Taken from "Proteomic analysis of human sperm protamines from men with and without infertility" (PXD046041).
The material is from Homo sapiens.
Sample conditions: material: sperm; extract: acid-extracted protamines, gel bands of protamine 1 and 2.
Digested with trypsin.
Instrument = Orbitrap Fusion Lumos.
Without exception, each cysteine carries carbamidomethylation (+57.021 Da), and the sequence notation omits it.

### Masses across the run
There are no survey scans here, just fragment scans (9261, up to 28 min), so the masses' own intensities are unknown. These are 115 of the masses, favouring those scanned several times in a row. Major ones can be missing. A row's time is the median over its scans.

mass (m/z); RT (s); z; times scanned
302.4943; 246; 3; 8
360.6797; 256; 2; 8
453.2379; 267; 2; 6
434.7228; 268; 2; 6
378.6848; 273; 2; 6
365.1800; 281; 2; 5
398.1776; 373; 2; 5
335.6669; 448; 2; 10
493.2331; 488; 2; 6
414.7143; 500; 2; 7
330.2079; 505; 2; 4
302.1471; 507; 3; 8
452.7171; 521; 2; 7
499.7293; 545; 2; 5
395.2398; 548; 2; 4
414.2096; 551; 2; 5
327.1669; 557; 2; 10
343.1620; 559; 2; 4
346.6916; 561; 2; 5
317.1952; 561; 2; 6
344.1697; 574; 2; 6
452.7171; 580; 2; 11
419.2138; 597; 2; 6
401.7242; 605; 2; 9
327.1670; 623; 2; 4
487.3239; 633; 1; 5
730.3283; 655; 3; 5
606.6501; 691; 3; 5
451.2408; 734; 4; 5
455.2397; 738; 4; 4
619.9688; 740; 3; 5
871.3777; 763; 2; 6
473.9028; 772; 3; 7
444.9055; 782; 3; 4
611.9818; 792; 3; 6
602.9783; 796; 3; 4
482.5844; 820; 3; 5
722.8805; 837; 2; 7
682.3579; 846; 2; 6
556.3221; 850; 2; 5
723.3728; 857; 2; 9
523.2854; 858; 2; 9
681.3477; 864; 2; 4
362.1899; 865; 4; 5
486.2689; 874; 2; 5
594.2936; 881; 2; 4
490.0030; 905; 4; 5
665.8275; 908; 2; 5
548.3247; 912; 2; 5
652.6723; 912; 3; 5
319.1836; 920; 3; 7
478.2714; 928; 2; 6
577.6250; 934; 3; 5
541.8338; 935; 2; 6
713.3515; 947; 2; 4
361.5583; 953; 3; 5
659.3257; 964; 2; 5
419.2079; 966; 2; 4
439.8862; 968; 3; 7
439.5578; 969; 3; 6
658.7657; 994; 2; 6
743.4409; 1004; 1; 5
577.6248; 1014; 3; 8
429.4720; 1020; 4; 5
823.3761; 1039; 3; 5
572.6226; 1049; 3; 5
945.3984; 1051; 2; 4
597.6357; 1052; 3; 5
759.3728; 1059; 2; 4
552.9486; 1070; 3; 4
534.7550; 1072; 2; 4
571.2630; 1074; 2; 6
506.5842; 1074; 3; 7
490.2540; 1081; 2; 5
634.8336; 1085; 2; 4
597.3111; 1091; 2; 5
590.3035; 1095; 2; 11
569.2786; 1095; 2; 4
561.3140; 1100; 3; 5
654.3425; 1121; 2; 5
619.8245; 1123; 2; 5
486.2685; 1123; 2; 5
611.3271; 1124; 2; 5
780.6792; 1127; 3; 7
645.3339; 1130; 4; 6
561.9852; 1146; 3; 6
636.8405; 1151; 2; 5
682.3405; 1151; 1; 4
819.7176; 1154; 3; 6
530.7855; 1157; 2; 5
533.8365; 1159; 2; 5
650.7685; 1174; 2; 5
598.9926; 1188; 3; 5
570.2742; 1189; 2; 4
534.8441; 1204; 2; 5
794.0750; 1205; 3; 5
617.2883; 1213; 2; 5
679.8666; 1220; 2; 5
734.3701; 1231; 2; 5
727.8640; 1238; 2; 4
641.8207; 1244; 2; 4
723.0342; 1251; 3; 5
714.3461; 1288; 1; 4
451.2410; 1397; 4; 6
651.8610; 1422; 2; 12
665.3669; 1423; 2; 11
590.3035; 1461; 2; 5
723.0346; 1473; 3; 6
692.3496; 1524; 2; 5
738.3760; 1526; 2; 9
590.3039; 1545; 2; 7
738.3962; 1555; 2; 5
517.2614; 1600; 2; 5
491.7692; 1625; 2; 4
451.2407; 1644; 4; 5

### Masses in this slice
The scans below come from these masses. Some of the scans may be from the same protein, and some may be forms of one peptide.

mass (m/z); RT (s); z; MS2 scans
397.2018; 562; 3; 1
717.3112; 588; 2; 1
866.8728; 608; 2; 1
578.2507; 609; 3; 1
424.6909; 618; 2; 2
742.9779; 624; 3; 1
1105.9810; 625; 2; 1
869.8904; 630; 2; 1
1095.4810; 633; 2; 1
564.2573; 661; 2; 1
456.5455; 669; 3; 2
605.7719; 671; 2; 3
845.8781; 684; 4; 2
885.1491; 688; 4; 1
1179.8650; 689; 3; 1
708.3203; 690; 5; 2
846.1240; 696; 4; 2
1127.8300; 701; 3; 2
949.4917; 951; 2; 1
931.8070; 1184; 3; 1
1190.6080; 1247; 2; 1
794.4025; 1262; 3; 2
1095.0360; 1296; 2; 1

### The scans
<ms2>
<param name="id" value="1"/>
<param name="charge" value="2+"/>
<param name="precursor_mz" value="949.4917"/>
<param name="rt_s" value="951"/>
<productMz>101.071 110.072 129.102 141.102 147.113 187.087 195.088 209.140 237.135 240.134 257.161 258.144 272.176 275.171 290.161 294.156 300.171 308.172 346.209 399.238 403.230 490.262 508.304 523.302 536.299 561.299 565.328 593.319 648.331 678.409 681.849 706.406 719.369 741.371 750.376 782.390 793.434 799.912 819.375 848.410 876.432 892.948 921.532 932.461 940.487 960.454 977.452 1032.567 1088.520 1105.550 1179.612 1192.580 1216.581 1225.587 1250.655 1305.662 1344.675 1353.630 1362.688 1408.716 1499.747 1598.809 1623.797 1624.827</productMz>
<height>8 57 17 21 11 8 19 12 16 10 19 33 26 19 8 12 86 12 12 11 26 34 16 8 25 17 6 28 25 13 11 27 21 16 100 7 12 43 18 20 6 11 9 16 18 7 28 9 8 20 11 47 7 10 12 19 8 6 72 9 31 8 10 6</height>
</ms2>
Candidates, best first:
1. LWVHGLSKEQ[+0.9840]ASASGAQK (prob. 0.99)
Source protein: Semenogelin-2 (SEMG2, Q02383)
Peak assignments: 101.071 imm(Q) | 110.072 imm(H) | 129.102 y(1)-H2O | 147.113 y(1) | 195.088 int(HG) | 209.140 int(VH-CO) | 237.135 int(VH) | 257.161 y(2)-H2O | 258.144 y(2)-NH3 | 272.176 a(2) | 275.171 y(2) | 294.156 int(VHG) | 300.171 b(2) | 308.172 int(HGL) | 346.209 y(3) | 399.238 b(3) | 403.230 y(4) | 490.262 y(5) | 508.304 a(4) | 536.299 b(4) | 561.299 y(6) | 565.328 a(5) | 593.319 b(5) | 648.331 y(7) | 678.409 a(6) | 681.849 y(14)²⁺ | 706.406 b(6) | 719.369 y(8) | 741.371 y(15)-H2O²⁺ | 750.376 y(15)²⁺ | 793.434 b(7) | 799.912 y(16)²⁺ | 848.410 y(9) | 876.432 b(17)²⁺ | 892.948 y(17)²⁺ | 921.532 b(8) | 940.487 parent-H2O²⁺ | 977.452 y(10) | 1032.567 b(9)-H2O | 1088.520 y(11)-NH3 | 1105.550 y(11) | 1179.612 b(10) | 1192.580 y(12) | 1250.655 b(11) | 1305.662 y(13) | 1344.675 y(14)-H2O | 1362.688 y(14) | 1408.716 b(13) | 1499.747 y(15) | 1598.809 y(16) | 1623.797 b(16)

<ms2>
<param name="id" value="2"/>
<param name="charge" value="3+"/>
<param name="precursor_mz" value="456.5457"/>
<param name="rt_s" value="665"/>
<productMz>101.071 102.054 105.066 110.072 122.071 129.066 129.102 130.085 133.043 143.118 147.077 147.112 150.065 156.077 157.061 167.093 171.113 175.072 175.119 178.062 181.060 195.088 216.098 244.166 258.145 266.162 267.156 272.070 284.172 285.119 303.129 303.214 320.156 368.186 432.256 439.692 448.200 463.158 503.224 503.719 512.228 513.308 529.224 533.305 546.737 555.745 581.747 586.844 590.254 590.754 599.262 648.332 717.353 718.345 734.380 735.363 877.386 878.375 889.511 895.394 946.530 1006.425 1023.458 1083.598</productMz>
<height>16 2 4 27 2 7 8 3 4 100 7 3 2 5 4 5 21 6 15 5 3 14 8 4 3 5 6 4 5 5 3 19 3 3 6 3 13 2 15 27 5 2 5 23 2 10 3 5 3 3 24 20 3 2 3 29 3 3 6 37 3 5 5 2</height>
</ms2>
Candidates, best first:
1. GLSSQCSN[+0.9840]TEKR (prob. 0.99)
Source protein: Semenogelin-2 (SEMG2, Q02383)
Peak assignments: 101.071 imm(Q) | 102.054 imm(E) | 133.043 imm(C(cam)) | 143.118 a(2) | 147.077 int(SS-CO) | 157.061 int(SS-H2O) | 171.113 b(2) | 175.072 int(SS) | 175.119 y(1) | 216.098 int(SQ) | 258.145 b(3) | 267.156 y(4)²⁺ | 285.119 int(SSQ-H2O) | 303.129 int(SSQ) | 303.214 y(2) | 368.186 y(6)²⁺ | 432.256 y(3) | 439.692 y(7)-NH3²⁺ | 448.200 y(7)²⁺ | 463.158 int(SSQC) | 503.224 y(8)-H2O²⁺ | 503.719 y(8)-NH3²⁺ | 512.228 y(8)²⁺ | 533.305 y(4) | 546.737 y(9)-H2O²⁺ | 555.745 y(9)²⁺ | 590.254 y(10)-H2O²⁺ | 590.754 y(10)-NH3²⁺ | 599.262 y(10)²⁺ | 648.332 y(5) | 717.353 y(6)-H2O | 735.363 y(6) | 877.386 y(7)-H2O | 878.375 y(7)-NH3 | 895.394 y(7) | 1006.425 y(8)-NH3 | 1023.458 y(8)

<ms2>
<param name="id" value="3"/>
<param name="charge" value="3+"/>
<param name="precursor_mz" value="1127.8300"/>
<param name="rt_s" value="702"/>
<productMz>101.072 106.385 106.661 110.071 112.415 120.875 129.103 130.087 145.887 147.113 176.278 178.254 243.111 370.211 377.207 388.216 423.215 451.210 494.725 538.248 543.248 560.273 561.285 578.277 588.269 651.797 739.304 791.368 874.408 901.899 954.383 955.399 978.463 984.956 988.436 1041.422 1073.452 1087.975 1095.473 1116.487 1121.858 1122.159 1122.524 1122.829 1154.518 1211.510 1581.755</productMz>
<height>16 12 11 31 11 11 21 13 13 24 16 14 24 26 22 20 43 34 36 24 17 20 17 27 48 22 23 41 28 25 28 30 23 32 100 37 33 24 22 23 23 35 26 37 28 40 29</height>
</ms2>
Candidates, best first:
1. GGQAHHGTQNPSQDQGNSPSGKGLSSQCSN[+0.9840]TEK (prob. 0.75)
2. GGQAHHGTQNPSQDQGNSPSGKGLSSQ[+0.9840]CSNTEK (prob. 0.15)
These differ only in where the modification sits.
Source protein: Semenogelin-2 (SEMG2, Q02383)
Peak assignments (first sequence): 101.072 imm(Q) | 110.071 imm(H) | 129.103 y(1)-H2O | 130.087 y(1)-NH3 | 147.113 y(1) | 243.111 b(3) | 370.211 int(PSGK) | 377.207 y(3) | 423.215 a(5) | 451.210 b(5) | 494.725 b(10)²⁺ | 543.248 b(11)²⁺ | 560.273 a(6) | 588.269 b(6) | 739.304 y(6) | 874.408 b(9) | 954.383 y(8) | 988.436 b(10) | 1041.422 y(9) | 1121.858 parent-H2O³⁺ | 1122.159 parent-NH3³⁺ | 1154.518 y(10) | 1211.510 y(11)

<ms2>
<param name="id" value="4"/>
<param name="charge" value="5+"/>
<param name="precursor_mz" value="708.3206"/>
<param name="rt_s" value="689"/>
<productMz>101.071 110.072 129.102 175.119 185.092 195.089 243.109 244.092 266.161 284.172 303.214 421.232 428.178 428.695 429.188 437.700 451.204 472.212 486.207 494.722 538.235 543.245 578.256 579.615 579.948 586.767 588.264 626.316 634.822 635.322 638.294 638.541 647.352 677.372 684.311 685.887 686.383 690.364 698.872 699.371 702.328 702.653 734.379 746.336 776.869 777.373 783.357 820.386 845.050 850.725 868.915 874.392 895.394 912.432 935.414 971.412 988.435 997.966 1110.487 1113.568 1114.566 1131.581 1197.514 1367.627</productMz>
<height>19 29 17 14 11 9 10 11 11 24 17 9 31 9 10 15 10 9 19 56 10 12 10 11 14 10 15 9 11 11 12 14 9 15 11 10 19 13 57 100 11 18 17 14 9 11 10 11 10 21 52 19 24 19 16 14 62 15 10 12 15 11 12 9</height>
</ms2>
Candidates, best first:
1. GGQAHHGTQNPSQDQGNSPSGKGLSSQ[+0.9840]CSNTEKR (prob. 0.70)
2. GGQAHHGTQNPSQDQGNSPSGKGLSSQCSN[+0.9840]TEKR (prob. 0.20)
These differ only in where the modification sits.
Source protein: Semenogelin-2 (SEMG2, Q02383)
Peak assignments (first sequence): 101.071 imm(Q) | 110.072 imm(H) | 175.119 y(1) | 185.092 int(PS) | 195.089 int(HG) | 243.109 b(3) | 244.092 int(QD) | 303.214 y(2) | 428.178 int(PSQD) | 428.695 b(9)-H2O²⁺ | 429.188 b(9)-NH3²⁺ | 437.700 b(9)²⁺ | 451.204 b(5) | 486.207 b(10)-NH3²⁺ | 494.722 b(10)²⁺ | 543.245 b(11)²⁺ | 578.256 b(12)-NH3²⁺ | 579.615 y(16)³⁺ | 579.948 y(16)³⁺+i | 586.767 b(12)²⁺ | 588.264 b(6) | 647.352 y(5) | 684.311 y(12)²⁺ | 734.379 y(6) | 746.336 b(8) | 776.869 y(14)²⁺ | 777.373 y(14)²⁺+i | 820.386 y(15)²⁺ | 850.725 y(24)³⁺ | 868.915 y(16)²⁺ | 874.392 b(9) | 912.432 y(17)²⁺ | 935.414 b(28)³⁺ | 971.412 b(10)-NH3 | 988.435 b(10) | 997.966 y(19)²⁺ | 1110.487 y(9) | 1197.514 y(10) | 1367.627 y(12)

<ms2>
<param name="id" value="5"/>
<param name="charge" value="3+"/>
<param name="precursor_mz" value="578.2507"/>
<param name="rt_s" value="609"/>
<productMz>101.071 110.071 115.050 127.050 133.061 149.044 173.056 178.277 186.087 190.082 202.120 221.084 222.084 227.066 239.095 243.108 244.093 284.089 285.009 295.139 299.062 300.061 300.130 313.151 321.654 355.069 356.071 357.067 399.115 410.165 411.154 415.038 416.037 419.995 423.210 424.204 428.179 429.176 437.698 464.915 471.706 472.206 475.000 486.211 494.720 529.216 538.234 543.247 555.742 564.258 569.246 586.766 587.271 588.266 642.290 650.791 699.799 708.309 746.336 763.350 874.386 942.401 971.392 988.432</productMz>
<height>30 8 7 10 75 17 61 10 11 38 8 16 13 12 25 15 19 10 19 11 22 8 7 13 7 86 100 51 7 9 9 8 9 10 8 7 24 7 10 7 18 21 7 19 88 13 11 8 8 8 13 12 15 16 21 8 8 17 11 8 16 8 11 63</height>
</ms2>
Candidates, best first:
1. GGQAHHGTQNPSQDQGN (prob. 0.99)
Source protein: Semenogelin-2 (SEMG2, Q02383)
Peak assignments: 101.071 imm(Q) | 110.071 imm(H) | 115.050 b(2) | 133.061 y(1) | 173.056 y(2)-NH3 | 186.087 int(GQ) | 190.082 y(2) | 243.108 b(3) | 244.093 int(QD) | 295.139 int(PSQ-H2O) | 300.130 y(3)-H2O | 313.151 int(PSQ) | 428.179 int(PSQD) | 429.176 int(QDQG) | 437.698 b(9)²⁺ | 486.211 b(10)-NH3²⁺ | 494.720 b(10)²⁺ | 543.247 b(11)²⁺ | 586.766 b(12)²⁺ | 587.271 b(12)²⁺+i | 588.266 b(6) | 650.791 b(13)²⁺ | 699.799 b(14)-NH3²⁺ | 708.309 b(14)²⁺ | 746.336 b(8) | 874.386 b(9) | 988.432 b(10)

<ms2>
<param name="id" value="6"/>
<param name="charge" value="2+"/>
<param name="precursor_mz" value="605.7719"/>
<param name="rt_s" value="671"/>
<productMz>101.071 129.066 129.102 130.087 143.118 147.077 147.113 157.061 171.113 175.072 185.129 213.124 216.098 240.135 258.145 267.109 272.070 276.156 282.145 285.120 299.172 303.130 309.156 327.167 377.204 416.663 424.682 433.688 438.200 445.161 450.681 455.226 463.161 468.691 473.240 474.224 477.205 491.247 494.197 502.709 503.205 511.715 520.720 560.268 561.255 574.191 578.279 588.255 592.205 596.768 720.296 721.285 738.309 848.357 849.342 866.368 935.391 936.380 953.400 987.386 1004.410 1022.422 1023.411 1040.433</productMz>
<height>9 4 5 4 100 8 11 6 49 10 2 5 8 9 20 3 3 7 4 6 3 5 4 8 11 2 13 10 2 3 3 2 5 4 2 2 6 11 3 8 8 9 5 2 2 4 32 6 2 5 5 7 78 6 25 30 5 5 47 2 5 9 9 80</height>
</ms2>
Relative to scan 2, the neutral mass is about 157.09 Da lighter. Recurring here: scan 2's b(2) and b(3). Moved by the same mass, divided by the ion's charge: scan 2's y(5) to 491.247 (y(4) here), y(6) to 578.279 (y(5) here), y(7) to 738.309 (y(6) here), y(8) to 866.368 (y(7) here), y(8)²⁺ to 433.688 (y(7)²⁺ here).
Candidates, best first:
1. GLSSQCSNTEK (prob. 0.99)
Source protein: Semenogelin-2 (SEMG2, Q02383)
Peak assignments: 101.071 imm(Q) | 129.102 y(1)-H2O | 130.087 y(1)-NH3 | 143.118 a(2) | 147.077 int(SS-CO) | 147.113 y(1) | 157.061 int(SS-H2O) | 171.113 b(2) | 175.072 int(SS) | 216.098 int(SQ) | 240.135 b(3)-H2O | 258.145 b(3) | 276.156 y(2) | 285.120 int(SSQ-H2O) | 303.130 int(SSQ) | 327.167 b(4)-H2O | 377.204 y(3) | 424.682 y(7)-H2O²⁺ | 433.688 y(7)²⁺ | 455.226 b(5)-H2O | 463.161 int(SSQC) | 468.691 y(8)-NH3²⁺ | 473.240 b(5) | 474.224 y(4)-NH3 | 477.205 y(8)²⁺ | 491.247 y(4) | 511.715 y(9)-H2O²⁺ | 520.720 y(9)²⁺ | 560.268 y(5)-H2O | 561.255 y(5)-NH3 | 578.279 y(5) | 596.768 parent-H2O²⁺ | 720.296 b(7) | 721.285 y(6)-NH3 | 738.309 y(6) | 848.357 y(7)-H2O | 849.342 y(7)-NH3 | 866.368 y(7) | 935.391 b(9) | 936.380 y(8)-NH3 | 953.400 y(8) | 1022.422 y(9)-H2O | 1023.411 y(9)-NH3 | 1040.433 y(9)

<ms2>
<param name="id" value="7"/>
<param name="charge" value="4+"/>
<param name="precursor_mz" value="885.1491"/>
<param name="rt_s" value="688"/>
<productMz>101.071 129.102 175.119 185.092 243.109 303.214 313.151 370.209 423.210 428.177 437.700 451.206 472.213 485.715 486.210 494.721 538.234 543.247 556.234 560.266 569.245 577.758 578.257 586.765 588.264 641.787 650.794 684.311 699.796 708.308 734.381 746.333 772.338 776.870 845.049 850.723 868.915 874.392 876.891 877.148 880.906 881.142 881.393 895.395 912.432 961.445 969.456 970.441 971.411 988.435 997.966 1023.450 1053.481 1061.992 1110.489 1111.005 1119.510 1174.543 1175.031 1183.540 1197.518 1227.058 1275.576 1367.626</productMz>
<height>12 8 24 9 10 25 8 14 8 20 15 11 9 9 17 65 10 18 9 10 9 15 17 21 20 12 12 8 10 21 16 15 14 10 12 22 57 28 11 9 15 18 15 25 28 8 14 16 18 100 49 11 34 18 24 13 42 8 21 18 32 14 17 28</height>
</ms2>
Compared with scan 2, the neutral mass is about 2169.95 Da heavier. Shared peaks include that scan's y(1), y(2), y(7) and y(8).
Candidates, best first:
1. GGQAHHGTQNPSQDQGNSPSGKGLSSQCSN[+0.9840]TEKR (prob. 0.60)
2. GGQAHHGTQNPSQDQGNSPSGKGLSSQ[+0.9840]CSNTEKR (prob. 0.30)
These differ only in where the modification sits.
Source protein: Semenogelin-2 (SEMG2, Q02383)
Peak assignments (first sequence): 101.071 imm(Q) | 175.119 y(1) | 185.092 int(PS) | 243.109 b(3) | 303.214 y(2) | 313.151 int(PSQ) | 370.209 int(PSGK) | 423.210 a(5) | 428.177 int(PSQD) | 437.700 b(9)²⁺ | 451.206 b(5) | 485.715 b(10)-H2O²⁺ | 486.210 b(10)-NH3²⁺ | 494.721 b(10)²⁺ | 543.247 b(11)²⁺ | 556.234 int(PSQDQ) | 560.266 a(6) | 577.758 b(12)-H2O²⁺ | 578.257 b(12)-NH3²⁺ | 586.765 b(12)²⁺ | 588.264 b(6) | 641.787 b(13)-H2O²⁺ | 650.794 b(13)²⁺ | 684.311 y(12)²⁺ | 699.796 b(14)-NH3²⁺ | 708.308 b(14)²⁺ | 746.333 b(8) | 772.338 b(15)²⁺ | 776.870 y(14)²⁺ | 850.723 y(24)³⁺ | 868.915 y(16)²⁺ | 874.392 b(9) | 895.395 y(7) | 912.432 y(17)²⁺ | 969.456 y(18)²⁺ | 971.411 b(10)-NH3 | 988.435 b(10) | 997.966 y(19)²⁺ | 1023.450 y(8) | 1053.481 y(20)-NH3²⁺ | 1061.992 y(20)²⁺ | 1110.489 y(9) | 1119.510 y(21)²⁺ | 1175.031 y(22)-NH3²⁺ | 1183.540 y(22)²⁺ | 1197.518 y(10) | 1227.058 y(23)²⁺ | 1275.576 y(24)²⁺ | 1367.626 y(12)

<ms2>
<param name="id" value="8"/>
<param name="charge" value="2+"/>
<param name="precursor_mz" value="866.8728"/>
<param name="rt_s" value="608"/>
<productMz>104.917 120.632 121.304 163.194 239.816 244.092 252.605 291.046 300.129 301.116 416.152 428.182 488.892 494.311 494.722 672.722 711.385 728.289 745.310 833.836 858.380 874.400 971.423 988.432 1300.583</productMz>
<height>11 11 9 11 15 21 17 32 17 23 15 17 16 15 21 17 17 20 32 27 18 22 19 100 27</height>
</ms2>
Same neutral mass as scan 5, in a different charge state and at about the same time. Recurring here: that scan's b(9), b(10) and b(10)²⁺.
Candidates, best first:
1. GGQAHHGTQNPSQDQGN (prob. 0.60)
Source protein: Semenogelin-2 (SEMG2, Q02383), if the peptide is right
Peak assignments: 244.092 int(QD) | 300.129 y(3)-H2O | 301.116 y(3)-NH3 | 494.722 b(10)²⁺ | 728.289 y(7)-NH3 | 745.310 y(7) | 874.400 b(9) | 971.423 b(10)-NH3 | 988.432 b(10) | 1300.583 b(13)

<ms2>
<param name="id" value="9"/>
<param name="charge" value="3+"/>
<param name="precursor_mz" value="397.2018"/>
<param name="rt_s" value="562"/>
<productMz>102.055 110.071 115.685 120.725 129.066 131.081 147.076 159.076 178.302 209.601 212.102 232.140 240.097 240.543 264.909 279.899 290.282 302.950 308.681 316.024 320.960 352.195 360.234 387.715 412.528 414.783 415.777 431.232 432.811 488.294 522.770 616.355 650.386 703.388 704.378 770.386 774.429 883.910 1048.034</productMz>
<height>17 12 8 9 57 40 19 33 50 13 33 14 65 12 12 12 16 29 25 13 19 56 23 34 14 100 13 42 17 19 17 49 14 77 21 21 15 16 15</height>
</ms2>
Candidates, best first:
1. EQASASGAQKGR (prob. 0.99)
Source protein: Semenogelin-2 (SEMG2, Q02383)
Peak assignments: 102.055 a(1) | 129.066 int(GA) | 131.081 int(AS-CO) | 159.076 int(AS) | 232.140 y(2) | 240.097 b(2)-H2O | 308.681 y(6)²⁺ | 352.195 y(7)²⁺ | 360.234 y(3) | 387.715 y(8)²⁺ | 431.232 y(9)²⁺ | 488.294 y(4) | 616.355 y(6) | 703.388 y(7) | 774.429 y(8)

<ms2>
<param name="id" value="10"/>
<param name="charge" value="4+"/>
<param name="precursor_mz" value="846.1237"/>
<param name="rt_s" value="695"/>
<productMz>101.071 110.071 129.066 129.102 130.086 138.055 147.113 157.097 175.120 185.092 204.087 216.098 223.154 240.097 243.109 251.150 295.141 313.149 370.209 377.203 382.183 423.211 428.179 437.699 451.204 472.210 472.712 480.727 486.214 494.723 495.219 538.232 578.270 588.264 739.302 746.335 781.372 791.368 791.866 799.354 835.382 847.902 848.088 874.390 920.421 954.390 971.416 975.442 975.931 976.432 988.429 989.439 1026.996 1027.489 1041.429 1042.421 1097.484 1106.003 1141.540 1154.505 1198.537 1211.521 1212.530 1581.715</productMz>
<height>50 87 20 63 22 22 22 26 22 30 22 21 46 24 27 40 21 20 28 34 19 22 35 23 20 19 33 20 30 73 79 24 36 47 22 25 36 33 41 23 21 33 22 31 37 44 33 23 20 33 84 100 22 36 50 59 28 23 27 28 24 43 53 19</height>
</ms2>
Compared with scan 5, this peptide measures about 1648.74 Da heavier. Shared peaks include scan 5's b(3), b(6), b(8), b(9), b(9)²⁺, b(10) and b(10)²⁺.
Candidates, best first:
1. GGQAHHGTQNPSQDQGNSPSGKGLSSQCSN[+0.9840]TEK (prob. 0.70)
2. GGQAHHGTQNPSQDQGNSPSGKGLSSQ[+0.9840]CSNTEK (prob. 0.20)
These differ only in where the modification sits.
Source protein: Semenogelin-2 (SEMG2, Q02383)
Peak assignments (first sequence): 101.071 imm(Q) | 110.071 imm(H) | 129.102 y(1)-H2O | 130.086 y(1)-NH3 | 147.113 y(1) | 243.109 b(3) | 295.141 int(PSQ-H2O) | 313.149 int(PSQ) | 370.209 int(PSGK) | 377.203 y(3) | 423.211 a(5) | 428.179 int(PSQD) | 437.699 b(9)²⁺ | 451.204 b(5) | 486.214 b(10)-NH3²⁺ | 494.723 b(10)²⁺ | 588.264 b(6) | 739.302 y(6) | 746.335 b(8) | 874.390 b(9) | 954.390 y(8) | 971.416 b(10)-NH3 | 975.442 y(19)-NH3²⁺ | 988.429 b(10) | 989.439 b(10)+i | 1041.429 y(9) | 1154.505 y(10) | 1211.521 y(11) | 1212.530 y(11)+i

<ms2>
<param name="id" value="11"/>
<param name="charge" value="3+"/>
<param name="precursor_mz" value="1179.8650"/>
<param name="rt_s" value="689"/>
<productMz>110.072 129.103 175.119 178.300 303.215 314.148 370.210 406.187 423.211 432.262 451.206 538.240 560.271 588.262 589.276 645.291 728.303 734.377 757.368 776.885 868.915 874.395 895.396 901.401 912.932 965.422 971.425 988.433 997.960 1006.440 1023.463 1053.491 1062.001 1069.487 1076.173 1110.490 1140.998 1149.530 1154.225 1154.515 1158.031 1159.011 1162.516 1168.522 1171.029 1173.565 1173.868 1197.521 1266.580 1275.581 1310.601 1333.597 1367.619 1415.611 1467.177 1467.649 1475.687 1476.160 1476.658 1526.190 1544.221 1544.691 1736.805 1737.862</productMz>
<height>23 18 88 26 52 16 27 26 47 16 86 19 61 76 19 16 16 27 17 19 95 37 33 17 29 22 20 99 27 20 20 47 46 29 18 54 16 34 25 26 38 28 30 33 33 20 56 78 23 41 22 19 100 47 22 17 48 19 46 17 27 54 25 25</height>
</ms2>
Against scan 2, this peptide measures about 2169.96 Da heavier. Shared peaks include scan 2's y(1), y(2), y(3), y(7) and y(8).
Candidates, best first:
1. GGQAHHGTQNPSQDQGNSPSGKGLSSQCSN[+0.9840]TEKR (prob. 0.75)
2. GGQAHHGTQNPSQDQGNSPSGKGLSSQ[+0.9840]CSNTEKR (prob. 0.15)
These differ only in where the modification sits.
Source protein: Semenogelin-2 (SEMG2, Q02383)
Peak assignments (first sequence): 110.072 imm(H) | 175.119 y(1) | 303.215 y(2) | 314.148 b(4) | 370.210 int(PSGK) | 423.211 a(5) | 432.262 y(3) | 451.206 b(5) | 560.271 a(6) | 588.262 b(6) | 645.291 b(7) | 776.885 y(14)²⁺ | 868.915 y(16)²⁺ | 874.395 b(9) | 895.396 y(7) | 901.401 b(18)²⁺ | 971.425 b(10)-NH3 | 988.433 b(10) | 997.960 y(19)²⁺ | 1006.440 y(8)-NH3 | 1023.463 y(8) | 1053.491 y(20)-NH3²⁺ | 1062.001 y(20)²⁺ | 1110.490 y(9) | 1154.515 b(12)-H2O | 1162.516 b(24)-NH3²⁺ | 1171.029 b(24)²⁺ | 1173.868 parent-H2O³⁺ | 1197.521 y(10) | 1266.580 y(24)-H2O²⁺ | 1275.581 y(24)²⁺ | 1310.601 y(11) | 1367.619 y(12) | 1415.611 b(14) | 1467.177 y(28)-NH3²⁺ | 1475.687 y(28)²⁺ | 1544.221 y(29)²⁺ | 1544.691 b(31)-H2O²⁺ | 1736.805 y(16)

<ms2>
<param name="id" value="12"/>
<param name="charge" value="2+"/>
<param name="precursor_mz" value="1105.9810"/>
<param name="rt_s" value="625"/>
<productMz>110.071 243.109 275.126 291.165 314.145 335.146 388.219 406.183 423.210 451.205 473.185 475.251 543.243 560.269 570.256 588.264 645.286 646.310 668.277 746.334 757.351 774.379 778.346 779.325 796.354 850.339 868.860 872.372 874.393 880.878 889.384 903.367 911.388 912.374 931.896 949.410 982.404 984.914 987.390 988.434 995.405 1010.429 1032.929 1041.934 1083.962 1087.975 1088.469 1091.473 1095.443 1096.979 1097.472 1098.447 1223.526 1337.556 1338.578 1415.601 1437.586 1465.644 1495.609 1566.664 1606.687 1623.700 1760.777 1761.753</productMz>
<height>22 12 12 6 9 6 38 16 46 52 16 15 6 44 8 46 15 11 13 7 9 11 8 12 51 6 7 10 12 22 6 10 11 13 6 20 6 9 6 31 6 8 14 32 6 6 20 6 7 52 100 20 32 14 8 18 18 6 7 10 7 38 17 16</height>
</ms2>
Relative to scan 5, the neutral mass is about 478.22 Da heavier. The peaks in common include that scan's b(3), b(6), b(8), b(9), b(10) and b(11)²⁺.
Candidates, best first:
1. GGQAHHGTQNPSQDQGNSPSGK with a sodium ion in place of a proton (+21.982 Da); the site is not settled (prob. 0.90)
Source protein: Semenogelin-2 (SEMG2, Q02383)
Peak assignments: 110.071 imm(H) | 243.109 b(3) | 275.126 int(HH) | 291.165 y(3) | 314.145 b(4) | 388.219 y(4) | 423.210 a(5) | 451.205 b(5) | 475.251 y(5) | 543.243 b(11)²⁺ | 560.269 a(6) | 570.256 b(6)-H2O | 588.264 b(6) | 645.286 b(7) | 646.310 y(7) | 746.334 b(8) | 757.351 y(8)-NH3 | 774.379 y(8) | 868.860 b(17)²⁺ | 872.372 y(17)-NH3²⁺ | 874.393 b(9) | 880.878 y(17)²⁺ | 903.367 b(18)-H2O²⁺ | 911.388 y(9) | 912.374 b(18)²⁺ | 949.410 y(18)²⁺ | 988.434 b(10) | 995.405 b(20)-H2O²⁺ | 1032.929 b(21)²⁺ | 1096.979 parent-H2O²⁺ | 1097.472 parent-NH3²⁺ | 1223.526 y(12) | 1337.556 y(13) | 1437.586 b(14) | 1465.644 y(14) | 1566.664 y(15) | 1606.687 y(16)-NH3 | 1623.700 y(16)

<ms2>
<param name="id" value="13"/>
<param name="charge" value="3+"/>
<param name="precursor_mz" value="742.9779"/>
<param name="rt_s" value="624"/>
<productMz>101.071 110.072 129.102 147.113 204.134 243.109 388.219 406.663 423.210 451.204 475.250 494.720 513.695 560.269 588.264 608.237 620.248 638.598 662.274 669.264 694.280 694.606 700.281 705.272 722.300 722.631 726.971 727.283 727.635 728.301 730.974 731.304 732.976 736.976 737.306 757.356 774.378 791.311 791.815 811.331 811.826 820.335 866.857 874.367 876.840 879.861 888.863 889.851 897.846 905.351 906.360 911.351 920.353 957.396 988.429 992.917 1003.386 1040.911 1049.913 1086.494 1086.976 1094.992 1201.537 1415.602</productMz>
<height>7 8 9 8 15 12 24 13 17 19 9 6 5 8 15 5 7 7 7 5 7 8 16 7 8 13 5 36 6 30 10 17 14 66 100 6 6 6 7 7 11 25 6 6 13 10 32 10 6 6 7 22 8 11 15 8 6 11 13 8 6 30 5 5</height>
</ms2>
Relative to scan 12, the neutral mass is about 15.96 Da heavier. The peaks in common include that scan's b(3), b(5), b(6), b(10), y(4), y(5) and y(8). Moved by the same mass, divided by the ion's charge: scan 12's b(17)²⁺ to 876.840, b(18)²⁺ to 920.353, b(21)²⁺ to 1040.911, y(17)²⁺ to 888.863, y(18)²⁺ to 957.396.
Candidates, best first:
1. GGQAHHGTQNPSQDQGNSPSGK + a calcium ion in place of two protons (+37.947 Da) (site open) (prob. 0.90)
Source protein: Semenogelin-2 (SEMG2, Q02383)
Peak assignments: 101.071 imm(Q) | 110.072 imm(H) | 129.102 y(1)-H2O | 147.113 y(1) | 204.134 y(2) | 243.109 b(3) | 388.219 y(4) | 423.210 a(5) | 451.204 b(5) | 475.250 y(5) | 494.720 b(10)²⁺ | 560.269 a(6) | 588.264 b(6) | 620.248 y(12)²⁺ | 662.274 y(19)³⁺ | 727.283 b(14)²⁺ | 736.976 parent-H2O³⁺ | 737.306 parent-NH3³⁺ | 774.378 y(8) | 791.311 b(15)²⁺ | 791.815 b(15)²⁺+i | 811.331 y(16)-H2O²⁺ | 811.826 y(16)-NH3²⁺ | 820.335 y(16)²⁺ | 876.840 b(17)²⁺ | 879.861 y(17)-H2O²⁺ | 888.863 y(17)²⁺ | 911.351 b(18)-H2O²⁺ | 920.353 b(18)²⁺ | 957.396 y(18)²⁺ | 988.429 b(10) | 992.917 y(19)²⁺ | 1003.386 b(20)-H2O²⁺ | 1040.911 b(21)²⁺

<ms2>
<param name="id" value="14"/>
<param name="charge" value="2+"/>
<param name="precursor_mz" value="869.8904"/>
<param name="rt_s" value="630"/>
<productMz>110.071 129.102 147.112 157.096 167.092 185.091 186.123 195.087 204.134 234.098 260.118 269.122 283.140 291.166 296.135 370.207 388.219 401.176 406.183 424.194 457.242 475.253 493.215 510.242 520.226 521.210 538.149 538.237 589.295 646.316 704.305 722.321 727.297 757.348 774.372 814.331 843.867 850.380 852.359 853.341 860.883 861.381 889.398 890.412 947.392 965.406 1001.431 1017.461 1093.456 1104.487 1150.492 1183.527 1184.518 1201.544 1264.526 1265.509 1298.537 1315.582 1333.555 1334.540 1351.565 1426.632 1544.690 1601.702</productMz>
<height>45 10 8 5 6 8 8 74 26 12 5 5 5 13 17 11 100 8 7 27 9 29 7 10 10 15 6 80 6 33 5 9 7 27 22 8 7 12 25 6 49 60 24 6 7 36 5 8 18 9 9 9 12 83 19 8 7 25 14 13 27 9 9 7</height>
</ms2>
Against scan 12, the neutral mass is about 472.18 Da lighter. Recurring here: scan 12's y(3), y(4), y(5), y(7) and y(8). Shifted by that mass: scan 12's b(14) to 965.406 (b(9) here).
Candidates, best first:
1. HGTQNPSQDQGNSPSGK (prob. 0.99)
Source protein: Semenogelin-2 (SEMG2, Q02383)
Peak assignments: 110.071 imm(H) | 129.102 y(1)-H2O | 147.112 y(1) | 157.096 int(PS-CO) | 167.092 a(2) | 185.091 int(PS) | 186.123 y(2)-H2O | 195.087 b(2) | 204.134 y(2) | 291.166 y(3) | 296.135 b(3) | 370.207 y(4)-H2O | 388.219 y(4) | 401.176 int(GTQN) | 406.183 b(4)-H2O | 424.194 b(4) | 457.242 y(5)-H2O | 475.253 y(5) | 510.242 a(5) | 520.226 b(5)-H2O | 521.210 b(5)-NH3 | 538.237 b(5) | 589.295 y(6) | 646.316 y(7) | 704.305 b(7)-H2O | 722.321 b(7) | 757.348 y(8)-NH3 | 774.372 y(8) | 850.380 b(8) | 860.883 parent-H2O²⁺ | 861.381 parent-NH3²⁺ | 889.398 y(9) | 947.392 b(9)-H2O | 965.406 b(9) | 1017.461 y(10) | 1093.456 b(10) | 1104.487 y(11) | 1150.492 b(11) | 1183.527 y(12)-H2O | 1184.518 y(12)-NH3 | 1201.544 y(12) | 1264.526 b(12) | 1315.582 y(13) | 1333.555 b(13)-H2O | 1334.540 b(13)-NH3 | 1351.565 b(13) | 1426.632 y(14)-NH3 | 1544.690 y(15) | 1601.702 y(16)

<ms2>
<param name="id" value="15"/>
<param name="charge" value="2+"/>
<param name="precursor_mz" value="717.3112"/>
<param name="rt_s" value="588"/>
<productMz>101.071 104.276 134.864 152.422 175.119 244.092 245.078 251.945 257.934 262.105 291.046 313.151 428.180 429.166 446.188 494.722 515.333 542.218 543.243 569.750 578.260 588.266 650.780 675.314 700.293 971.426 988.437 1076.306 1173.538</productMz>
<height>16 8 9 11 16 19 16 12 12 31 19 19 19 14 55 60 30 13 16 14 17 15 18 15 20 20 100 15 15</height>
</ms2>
Against scan 5, the neutral mass is about 299.12 Da lighter. Recurring here: that scan's b(6), b(10), b(10)²⁺ and b(11)²⁺.
Candidates, best first:
1. GGQAHHGTQNPSQD (prob. 0.90)
Source protein: Semenogelin-2 (SEMG2, Q02383)
Peak assignments: 101.071 imm(Q) | 244.092 y(2)-H2O | 245.078 y(2)-NH3 | 262.105 y(2) | 313.151 int(PSQ) | 428.180 y(4)-H2O | 429.166 y(4)-NH3 | 446.188 y(4) | 494.722 b(10)²⁺ | 542.218 y(5)-H2O | 543.243 b(11)²⁺ | 578.260 b(12)-NH3²⁺ | 588.266 b(6) | 988.437 b(10)

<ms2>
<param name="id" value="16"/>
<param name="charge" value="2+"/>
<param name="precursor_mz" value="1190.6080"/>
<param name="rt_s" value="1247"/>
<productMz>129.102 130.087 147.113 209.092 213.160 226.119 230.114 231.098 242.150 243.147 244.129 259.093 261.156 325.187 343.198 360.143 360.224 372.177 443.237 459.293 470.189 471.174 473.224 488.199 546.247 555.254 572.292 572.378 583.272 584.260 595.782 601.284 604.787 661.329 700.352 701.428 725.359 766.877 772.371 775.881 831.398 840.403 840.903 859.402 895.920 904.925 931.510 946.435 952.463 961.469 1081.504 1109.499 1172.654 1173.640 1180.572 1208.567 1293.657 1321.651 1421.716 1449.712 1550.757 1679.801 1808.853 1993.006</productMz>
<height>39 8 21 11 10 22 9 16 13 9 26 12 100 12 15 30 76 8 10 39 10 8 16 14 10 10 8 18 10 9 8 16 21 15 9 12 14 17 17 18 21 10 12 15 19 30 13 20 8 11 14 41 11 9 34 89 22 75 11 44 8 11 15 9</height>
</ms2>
Candidates, best first:
1. GRTQGGSQSSYVLQTEELVVNK (prob. 0.99)
Source protein: Semenogelin-2 (SEMG2, Q02383)
Peak assignments: 129.102 y(1)-H2O | 130.087 y(1)-NH3 | 147.113 y(1) | 213.160 int(VL) | 230.114 int(TQ) | 231.098 int(TE) | 242.150 int(LQ) | 243.147 y(2)-H2O | 244.129 y(2)-NH3 | 259.093 int(EE) | 261.156 y(2) | 343.198 y(3)-NH3 | 360.143 int(TEE) | 360.224 y(3) | 372.177 int(EEL) | 443.237 b(4) | 459.293 y(4) | 473.224 int(TEEL) | 488.199 int(QTEE) | 546.247 b(11)-H2O²⁺ | 555.254 b(11)²⁺ | 572.378 y(5) | 595.782 b(12)-H2O²⁺ | 604.787 b(12)²⁺ | 661.329 b(13)²⁺ | 725.359 b(14)²⁺ | 766.877 b(15)-H2O²⁺ | 772.371 b(8) | 775.881 b(15)²⁺ | 831.398 b(16)-H2O²⁺ | 840.403 b(16)²⁺ | 840.903 b(16)²⁺+i | 859.402 b(9) | 895.920 b(17)-H2O²⁺ | 904.925 b(17)²⁺ | 931.510 y(8) | 946.435 b(10) | 952.463 b(18)-H2O²⁺ | 961.469 b(18)²⁺ | 1081.504 a(11) | 1109.499 b(11) | 1172.654 y(10) | 1180.572 a(12) | 1208.567 b(12) | 1293.657 a(13) | 1321.651 b(13) | 1421.716 a(14) | 1449.712 b(14) | 1550.757 b(15) | 1679.801 b(16) | 1808.853 b(17)

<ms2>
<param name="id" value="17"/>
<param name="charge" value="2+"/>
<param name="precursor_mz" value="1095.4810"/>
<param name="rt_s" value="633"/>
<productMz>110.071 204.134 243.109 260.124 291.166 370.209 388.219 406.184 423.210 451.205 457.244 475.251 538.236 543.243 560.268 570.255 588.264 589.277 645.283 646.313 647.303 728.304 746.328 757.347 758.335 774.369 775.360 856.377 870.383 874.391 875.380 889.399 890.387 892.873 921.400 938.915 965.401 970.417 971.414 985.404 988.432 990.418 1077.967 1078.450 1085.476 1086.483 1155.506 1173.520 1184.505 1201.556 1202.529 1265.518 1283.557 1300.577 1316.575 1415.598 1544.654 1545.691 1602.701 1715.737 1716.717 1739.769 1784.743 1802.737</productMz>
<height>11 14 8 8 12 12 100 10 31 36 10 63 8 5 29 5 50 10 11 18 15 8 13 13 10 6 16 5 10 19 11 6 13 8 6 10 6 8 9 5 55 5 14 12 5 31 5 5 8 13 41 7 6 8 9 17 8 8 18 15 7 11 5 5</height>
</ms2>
Relative to scan 12, the neutral mass is about 21.00 Da lighter. Recurring here: scan 12's b(7), b(8), b(9), b(10), b(11)²⁺, y(3), y(4) and y(5). Moved by the same mass: scan 12's y(9) to 890.387, y(12) to 1202.529, y(13) to 1316.575, y(15) to 1545.691, y(16) to 1602.701.
Candidates, best first:
1. GGQAHHGTQNPSQDQGN[+0.9840]SPSGK (prob. 0.85)
2. GGQAHHGTQNPSQDQ[+0.9840]GNSPSGK (prob. 0.15)
These differ only in where the modification sits.
Source protein: Semenogelin-2 (SEMG2, Q02383)
Peak assignments (first sequence): 110.071 imm(H) | 204.134 y(2) | 243.109 b(3) | 291.166 y(3) | 370.209 y(4)-H2O | 388.219 y(4) | 423.210 a(5) | 451.205 b(5) | 457.244 y(5)-H2O | 475.251 y(5) | 543.243 b(11)²⁺ | 560.268 a(6) | 570.255 b(6)-H2O | 588.264 b(6) | 645.283 b(7) | 647.303 y(7) | 746.328 b(8) | 757.347 y(8)-H2O | 758.335 y(8)-NH3 | 775.360 y(8) | 856.377 b(9)-H2O | 870.383 y(17)²⁺ | 874.391 b(9) | 890.387 y(9) | 892.873 b(18)-H2O²⁺ | 938.915 y(18)²⁺ | 970.417 b(10)-H2O | 971.414 b(10)-NH3 | 985.404 b(20)-NH3²⁺ | 988.432 b(10) | 1085.476 b(11) | 1086.483 parent-H2O²⁺ | 1155.506 b(12)-NH3 | 1184.505 y(12)-H2O | 1202.529 y(12) | 1283.557 b(13)-NH3 | 1300.577 b(13) | 1316.575 y(13) | 1415.598 b(14) | 1545.691 y(15) | 1602.701 y(16) | 1739.769 y(17) | 1784.743 b(18)-H2O | 1802.737 b(18)

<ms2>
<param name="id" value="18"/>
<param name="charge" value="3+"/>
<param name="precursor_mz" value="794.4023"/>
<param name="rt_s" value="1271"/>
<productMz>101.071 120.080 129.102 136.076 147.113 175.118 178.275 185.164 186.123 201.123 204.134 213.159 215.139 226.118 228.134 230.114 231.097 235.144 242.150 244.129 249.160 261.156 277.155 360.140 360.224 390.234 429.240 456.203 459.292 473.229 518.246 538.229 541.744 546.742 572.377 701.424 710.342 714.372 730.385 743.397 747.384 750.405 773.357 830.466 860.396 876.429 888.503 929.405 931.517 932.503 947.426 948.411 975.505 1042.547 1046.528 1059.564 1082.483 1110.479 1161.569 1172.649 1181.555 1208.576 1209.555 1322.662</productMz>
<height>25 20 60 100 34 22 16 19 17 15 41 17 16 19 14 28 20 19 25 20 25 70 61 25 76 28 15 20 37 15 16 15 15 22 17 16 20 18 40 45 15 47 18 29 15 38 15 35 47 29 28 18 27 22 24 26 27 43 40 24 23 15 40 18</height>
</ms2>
Candidates, best first:
1. GRTQ[+0.9840]GGSQSSYVLQTEELVVNK (prob. 0.50)
2. GRTQGGSQ[+0.9840]SSYVLQTEELVVNK (prob. 0.45)
These differ only in where the modification sits.
Source protein: Semenogelin-2 (SEMG2, Q02383)
Peak assignments (first sequence): 101.071 imm(Q) | 129.102 y(1)-H2O | 136.076 imm(Y) | 147.113 y(1) | 244.129 y(2)-NH3 | 261.156 y(2) | 360.140 int(TEE) | 360.224 y(3) | 459.292 y(4) | 473.229 int(TEEL) | 546.742 b(11)-H2O²⁺ | 572.377 y(5) | 701.424 y(6) | 773.357 b(8) | 830.466 y(7) | 860.396 b(9) | 929.405 b(10)-H2O | 931.517 y(8) | 947.426 b(10) | 1042.547 y(9)-NH3 | 1059.564 y(9) | 1082.483 a(11) | 1110.479 b(11) | 1172.649 y(10) | 1181.555 a(12) | 1209.555 b(12)

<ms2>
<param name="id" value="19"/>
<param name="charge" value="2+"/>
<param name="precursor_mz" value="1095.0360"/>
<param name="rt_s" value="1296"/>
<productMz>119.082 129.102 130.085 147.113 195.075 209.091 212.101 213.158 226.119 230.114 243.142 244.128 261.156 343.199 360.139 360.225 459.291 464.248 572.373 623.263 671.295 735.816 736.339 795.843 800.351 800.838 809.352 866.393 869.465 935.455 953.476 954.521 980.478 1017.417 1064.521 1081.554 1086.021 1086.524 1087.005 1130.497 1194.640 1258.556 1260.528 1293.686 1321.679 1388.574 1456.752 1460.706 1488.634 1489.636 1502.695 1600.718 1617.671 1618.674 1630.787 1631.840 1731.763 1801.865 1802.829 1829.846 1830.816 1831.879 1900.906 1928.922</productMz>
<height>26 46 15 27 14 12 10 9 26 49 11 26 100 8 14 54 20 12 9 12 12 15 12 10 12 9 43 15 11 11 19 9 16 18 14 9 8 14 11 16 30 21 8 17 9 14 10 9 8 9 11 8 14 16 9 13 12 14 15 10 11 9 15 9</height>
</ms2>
Compared with scan 16, the neutral mass is about 191.14 Da lighter. The peaks in common include that scan's y(1), y(2), y(3), y(4) and y(5). Moved by the same mass: that scan's b(16) to 1488.634 (b(14) here).
Candidates, best first:
1. TQGGSQSSYVLQTEELVVNK, carrying a sodium ion in place of a proton (+21.982 Da) at an undetermined site (prob. 0.90)
Source protein: Semenogelin-2 (SEMG2, Q02383)
Peak assignments: 129.102 y(1)-H2O | 130.085 y(1)-NH3 | 147.113 y(1) | 212.101 b(2)-H2O | 213.158 int(VL) | 230.114 b(2) | 243.142 y(2)-H2O | 244.128 y(2)-NH3 | 261.156 y(2) | 343.199 y(3)-NH3 | 360.225 y(3) | 459.291 y(4) | 572.373 y(5) | 953.476 y(8) | 980.478 y(18)²⁺ | 1064.521 y(9)-NH3 | 1081.554 y(9) | 1086.021 parent-H2O²⁺ | 1086.524 parent-NH3²⁺ | 1194.640 y(10) | 1293.686 y(11) | 1456.752 y(12) | 1488.634 b(14) | 1489.636 b(14)+i | 1617.671 b(15) | 1618.674 b(15)+i | 1829.846 b(17) | 1928.922 b(18)

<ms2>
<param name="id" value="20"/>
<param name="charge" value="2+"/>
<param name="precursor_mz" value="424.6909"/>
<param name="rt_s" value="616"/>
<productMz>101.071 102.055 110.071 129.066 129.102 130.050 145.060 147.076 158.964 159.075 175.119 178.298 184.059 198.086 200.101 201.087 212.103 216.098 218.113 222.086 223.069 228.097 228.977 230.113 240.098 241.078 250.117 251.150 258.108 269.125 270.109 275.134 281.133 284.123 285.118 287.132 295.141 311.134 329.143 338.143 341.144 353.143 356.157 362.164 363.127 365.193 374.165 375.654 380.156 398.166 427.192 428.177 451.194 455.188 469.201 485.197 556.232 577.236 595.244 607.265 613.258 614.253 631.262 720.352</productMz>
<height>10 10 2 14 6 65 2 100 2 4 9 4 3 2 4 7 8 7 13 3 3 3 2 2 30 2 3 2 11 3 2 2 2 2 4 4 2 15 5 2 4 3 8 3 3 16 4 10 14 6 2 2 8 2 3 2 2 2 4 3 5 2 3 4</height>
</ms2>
Relative to scan 9, this peptide measures about 341.22 Da lighter. Shifted by that mass: that scan's y(4) to 147.076 (y(1) here), y(6) to 275.134 (y(3) here), y(7) to 362.164 (y(4) here).
Candidates, best first:
1. EQASASGAQ (prob. 0.99)
Source protein: Semenogelin-2 (SEMG2, Q02383)
Peak assignments: 101.071 imm(Q) | 102.055 a(1) | 129.066 y(1)-H2O | 130.050 y(1)-NH3 | 145.060 int(SG) | 147.076 y(1) | 159.075 int(AS) | 198.086 int(ASG-H2O) | 200.101 y(2)-H2O | 201.087 y(2)-NH3 | 216.098 int(ASG) | 218.113 y(2) | 230.113 a(2) | 240.098 b(2)-H2O | 241.078 b(2)-NH3 | 258.108 b(2) | 269.125 int(QAS-H2O) | 275.134 y(3) | 287.132 int(QAS) | 311.134 b(3)-H2O | 329.143 b(3) | 362.164 y(4) | 398.166 b(4)-H2O | 469.201 b(5)-H2O | 556.232 b(6)-H2O | 613.258 b(7)-H2O | 614.253 b(7)-NH3 | 631.262 b(7)

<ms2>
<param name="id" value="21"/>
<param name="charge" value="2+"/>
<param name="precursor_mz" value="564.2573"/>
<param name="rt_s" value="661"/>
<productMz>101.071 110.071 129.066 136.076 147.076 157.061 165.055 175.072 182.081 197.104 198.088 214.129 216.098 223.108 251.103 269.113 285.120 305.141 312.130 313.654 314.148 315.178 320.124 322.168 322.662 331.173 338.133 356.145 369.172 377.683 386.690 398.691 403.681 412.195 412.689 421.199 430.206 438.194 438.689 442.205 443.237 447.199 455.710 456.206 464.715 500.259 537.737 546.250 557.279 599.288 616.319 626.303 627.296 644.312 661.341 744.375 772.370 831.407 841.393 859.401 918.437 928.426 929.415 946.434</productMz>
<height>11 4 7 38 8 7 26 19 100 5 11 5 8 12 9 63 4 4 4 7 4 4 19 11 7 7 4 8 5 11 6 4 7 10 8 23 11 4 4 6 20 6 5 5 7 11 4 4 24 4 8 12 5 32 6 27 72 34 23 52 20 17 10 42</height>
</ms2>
Compared with scan 16, the neutral mass is about 1252.70 Da lighter. Shared peaks include that scan's b(4), b(8), b(9) and b(10).
Candidates, best first:
1. GRTQGGSQSSY (prob. 0.99)
Source protein: Semenogelin-2 (SEMG2, Q02383)
Peak assignments: 101.071 imm(Q) | 136.076 imm(Y) | 147.076 int(SS-CO) | 157.061 int(SS-H2O) | 175.072 int(SS) | 182.081 y(1) | 197.104 b(2)-NH3 | 198.088 int(SQ-H2O) | 214.129 b(2) | 216.098 int(SQ) | 251.103 y(2)-H2O | 269.113 y(2) | 313.654 b(7)-H2O²⁺ | 314.148 b(7)-NH3²⁺ | 315.178 b(3) | 322.662 b(7)²⁺ | 338.133 y(3)-H2O | 356.145 y(3) | 377.683 b(8)-H2O²⁺ | 386.690 b(8)²⁺ | 421.199 b(9)-H2O²⁺ | 430.206 b(9)²⁺ | 443.237 b(4) | 464.715 b(10)-H2O²⁺ | 500.259 b(5) | 557.279 b(6) | 616.319 a(7) | 626.303 b(7)-H2O | 644.312 b(7) | 744.375 a(8) | 772.370 b(8) | 831.407 a(9) | 841.393 b(9)-H2O | 859.401 b(9) | 918.437 a(10) | 928.426 b(10)-H2O | 929.415 b(10)-NH3 | 946.434 b(10)

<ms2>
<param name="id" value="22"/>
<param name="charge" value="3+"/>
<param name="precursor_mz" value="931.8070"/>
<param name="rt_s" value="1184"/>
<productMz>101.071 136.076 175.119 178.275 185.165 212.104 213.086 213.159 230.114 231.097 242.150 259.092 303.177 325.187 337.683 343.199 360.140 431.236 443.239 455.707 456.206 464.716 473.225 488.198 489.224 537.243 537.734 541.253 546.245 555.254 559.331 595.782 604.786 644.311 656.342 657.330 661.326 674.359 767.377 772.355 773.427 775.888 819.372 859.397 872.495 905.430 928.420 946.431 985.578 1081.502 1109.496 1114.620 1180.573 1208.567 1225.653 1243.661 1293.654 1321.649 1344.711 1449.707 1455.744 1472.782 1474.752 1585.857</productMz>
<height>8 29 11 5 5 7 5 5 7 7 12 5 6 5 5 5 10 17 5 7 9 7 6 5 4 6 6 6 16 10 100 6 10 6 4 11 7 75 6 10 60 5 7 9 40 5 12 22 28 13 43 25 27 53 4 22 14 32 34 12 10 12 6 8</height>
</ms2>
Compared with scan 16, this peptide measures about 413.20 Da heavier. Recurring here: scan 16's b(11), b(11)²⁺, b(12), b(12)²⁺, b(13), b(13)²⁺, b(14) and b(15)²⁺. Shifted by that mass: scan 16's y(2) to 674.359 (y(5) here), y(3) to 773.427 (y(6) here), y(4) to 872.495 (y(7) here), y(5) to 985.578 (y(8) here), y(8) to 1344.711 (y(11) here).
Candidates, best first:
1. GRTQGGSQSSYVLQTEELVVN[+0.9840]KQQR (prob. 0.75)
Source protein: Semenogelin-2 (SEMG2, Q02383), if the peptide is right
Peak assignments: 101.071 imm(Q) | 136.076 imm(Y) | 175.119 y(1) | 185.165 int(VL-CO) | 212.104 int(TQ-H2O) | 213.086 int(TE-H2O) | 213.159 int(VL) | 230.114 int(TQ) | 231.097 int(TE) | 242.150 int(LQ) | 259.092 int(EE) | 303.177 y(2) | 325.187 int(LQT-H2O) | 337.683 y(5)²⁺ | 343.199 int(LQT) | 360.140 int(TEE) | 431.236 y(3) | 443.239 b(4) | 464.716 b(10)-H2O²⁺ | 473.225 int(TEEL) | 488.198 int(QTEE) | 546.245 b(11)-H2O²⁺ | 555.254 b(11)²⁺ | 559.331 y(4) | 595.782 b(12)-H2O²⁺ | 604.786 b(12)²⁺ | 644.311 b(7) | 657.330 y(5)-NH3 | 661.326 b(13)²⁺ | 674.359 y(5) | 773.427 y(6) | 775.888 b(15)²⁺ | 859.397 b(9) | 872.495 y(7) | 928.420 b(10)-H2O | 946.431 b(10) | 985.578 y(8) | 1081.502 a(11) | 1109.496 b(11) | 1114.620 y(9) | 1180.573 a(12) | 1208.567 b(12) | 1225.653 y(10)-H2O | 1243.661 y(10) | 1293.654 a(13) | 1321.649 b(13) | 1344.711 y(11) | 1449.707 b(14) | 1455.744 y(12)-NH3 | 1472.782 y(12) | 1585.857 y(13)

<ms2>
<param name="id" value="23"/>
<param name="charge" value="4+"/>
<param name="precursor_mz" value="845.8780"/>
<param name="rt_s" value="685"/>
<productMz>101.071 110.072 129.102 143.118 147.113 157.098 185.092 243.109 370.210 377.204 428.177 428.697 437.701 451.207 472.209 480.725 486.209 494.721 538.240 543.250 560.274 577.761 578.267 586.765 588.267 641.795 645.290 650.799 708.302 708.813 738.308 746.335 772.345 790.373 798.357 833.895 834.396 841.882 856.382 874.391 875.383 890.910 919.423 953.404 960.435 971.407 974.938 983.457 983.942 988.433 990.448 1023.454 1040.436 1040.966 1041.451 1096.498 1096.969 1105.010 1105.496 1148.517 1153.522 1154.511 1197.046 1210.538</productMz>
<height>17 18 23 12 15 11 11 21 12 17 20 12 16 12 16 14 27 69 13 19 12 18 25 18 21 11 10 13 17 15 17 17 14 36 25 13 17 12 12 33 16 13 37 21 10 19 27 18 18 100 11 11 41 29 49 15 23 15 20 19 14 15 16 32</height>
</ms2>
Compared with scan 5, this peptide measures about 1647.75 Da heavier. Shared peaks include scan 5's b(9), b(9)²⁺, b(10), b(10)²⁺, b(11)²⁺, b(12)²⁺, b(13)²⁺ and b(14)²⁺.
Candidates, best first:
1. GGQAHHGTQNPSQDQGNSPSGKGLSSQCSNTEK (prob. 0.99)
Source protein: Semenogelin-2 (SEMG2, Q02383)
Peak assignments: 101.071 imm(Q) | 110.072 imm(H) | 129.102 y(1)-H2O | 147.113 y(1) | 157.098 int(PS-CO) | 185.092 int(PS) | 243.109 b(3) | 370.210 int(PSGK) | 377.204 y(3) | 428.177 int(PSQD) | 428.697 b(9)-H2O²⁺ | 437.701 b(9)²⁺ | 451.207 b(5) | 486.209 b(10)-NH3²⁺ | 494.721 b(10)²⁺ | 543.250 b(11)²⁺ | 560.274 y(5)-H2O | 577.761 b(12)-H2O²⁺ | 578.267 b(12)-H2O²⁺+i | 586.765 b(12)²⁺ | 588.267 b(6) | 641.795 b(13)-H2O²⁺ | 645.290 b(7) | 650.799 b(13)²⁺ | 708.302 b(14)²⁺ | 738.308 y(6) | 746.335 b(8) | 772.345 b(15)²⁺ | 790.373 y(15)²⁺ | 798.357 y(23)³⁺ | 833.895 y(16)²⁺ | 834.396 y(16)²⁺+i | 856.382 b(9)-H2O | 874.391 b(9) | 890.910 y(17)²⁺ | 919.423 y(18)²⁺ | 953.404 y(8) | 971.407 b(10)-NH3 | 974.938 y(19)-NH3²⁺ | 983.457 y(19)²⁺ | 988.433 b(10) | 1040.436 y(9) | 1040.966 y(20)²⁺ | 1096.498 y(21)-NH3²⁺ | 1105.010 y(21)²⁺ | 1105.496 b(23)-H2O²⁺ | 1148.517 y(22)²⁺ | 1153.522 y(10) | 1154.511 b(12)-H2O | 1197.046 y(23)²⁺ | 1210.538 y(11)

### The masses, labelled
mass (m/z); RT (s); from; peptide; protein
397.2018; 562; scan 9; EQASASGAQKGR; SEMG2
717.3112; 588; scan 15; GGQAHHGTQNPSQD; SEMG2
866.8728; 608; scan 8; GGQAHHGTQNPSQDQGN (uncertain); SEMG2, if the peptide is right
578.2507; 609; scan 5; GGQAHHGTQNPSQDQGN; SEMG2
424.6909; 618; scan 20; EQASASGAQ; SEMG2
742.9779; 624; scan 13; GGQAHHGTQNPSQDQGNSPSGK, carrying a calcium ion in place of two protons (+37.947 Da) at an undetermined site; SEMG2
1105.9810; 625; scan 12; GGQAHHGTQNPSQDQGNSPSGK plus a sodium ion in place of a proton (+21.982 Da), site not determined; SEMG2
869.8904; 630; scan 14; HGTQNPSQDQGNSPSGK; SEMG2
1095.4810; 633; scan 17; GGQAHHGTQNPSQDQGN[+0.9840]SPSGK (site uncertain); SEMG2
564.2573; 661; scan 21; GRTQGGSQSSY; SEMG2
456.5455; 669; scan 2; GLSSQCSN[+0.9840]TEKR; SEMG2
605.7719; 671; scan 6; GLSSQCSNTEK; SEMG2
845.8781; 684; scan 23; GGQAHHGTQNPSQDQGNSPSGKGLSSQCSNTEK; SEMG2
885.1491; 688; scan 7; GGQAHHGTQNPSQDQGNSPSGKGLSSQCSN[+0.9840]TEKR (site uncertain); SEMG2
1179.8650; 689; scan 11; GGQAHHGTQNPSQDQGNSPSGKGLSSQCSN[+0.9840]TEKR (site uncertain); SEMG2
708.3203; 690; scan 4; GGQAHHGTQNPSQDQGNSPSGKGLSSQ[+0.9840]CSNTEKR (site uncertain); SEMG2
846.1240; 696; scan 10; GGQAHHGTQNPSQDQGNSPSGKGLSSQCSN[+0.9840]TEK (site uncertain); SEMG2
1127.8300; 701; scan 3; GGQAHHGTQNPSQDQGNSPSGKGLSSQCSN[+0.9840]TEK (site uncertain); SEMG2
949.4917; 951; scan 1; LWVHGLSKEQ[+0.9840]ASASGAQK; SEMG2
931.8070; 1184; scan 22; GRTQGGSQSSYVLQTEELVVN[+0.9840]KQQR (uncertain); SEMG2, if the peptide is right
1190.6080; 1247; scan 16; GRTQGGSQSSYVLQTEELVVNK; SEMG2
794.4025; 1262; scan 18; GRTQ[+0.9840]GGSQSSYVLQTEELVVNK (site uncertain); SEMG2
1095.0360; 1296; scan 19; TQGGSQSSYVLQTEELVVNK and a sodium ion in place of a proton (+21.982 Da), position not fixed by the fragments; SEMG2

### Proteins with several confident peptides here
- Scans 1, 2, 3, 4, 5, 6, 7, 9, 10, 11, 12, 13, 14, 15, 16, 17, 18, 19, 20, 21 and 23: 14 peptides of Semenogelin-2 (SEMG2, Q02383). These scans cover residues 132-205 of its 582 residues. Scans 8 and 22 may belong here too.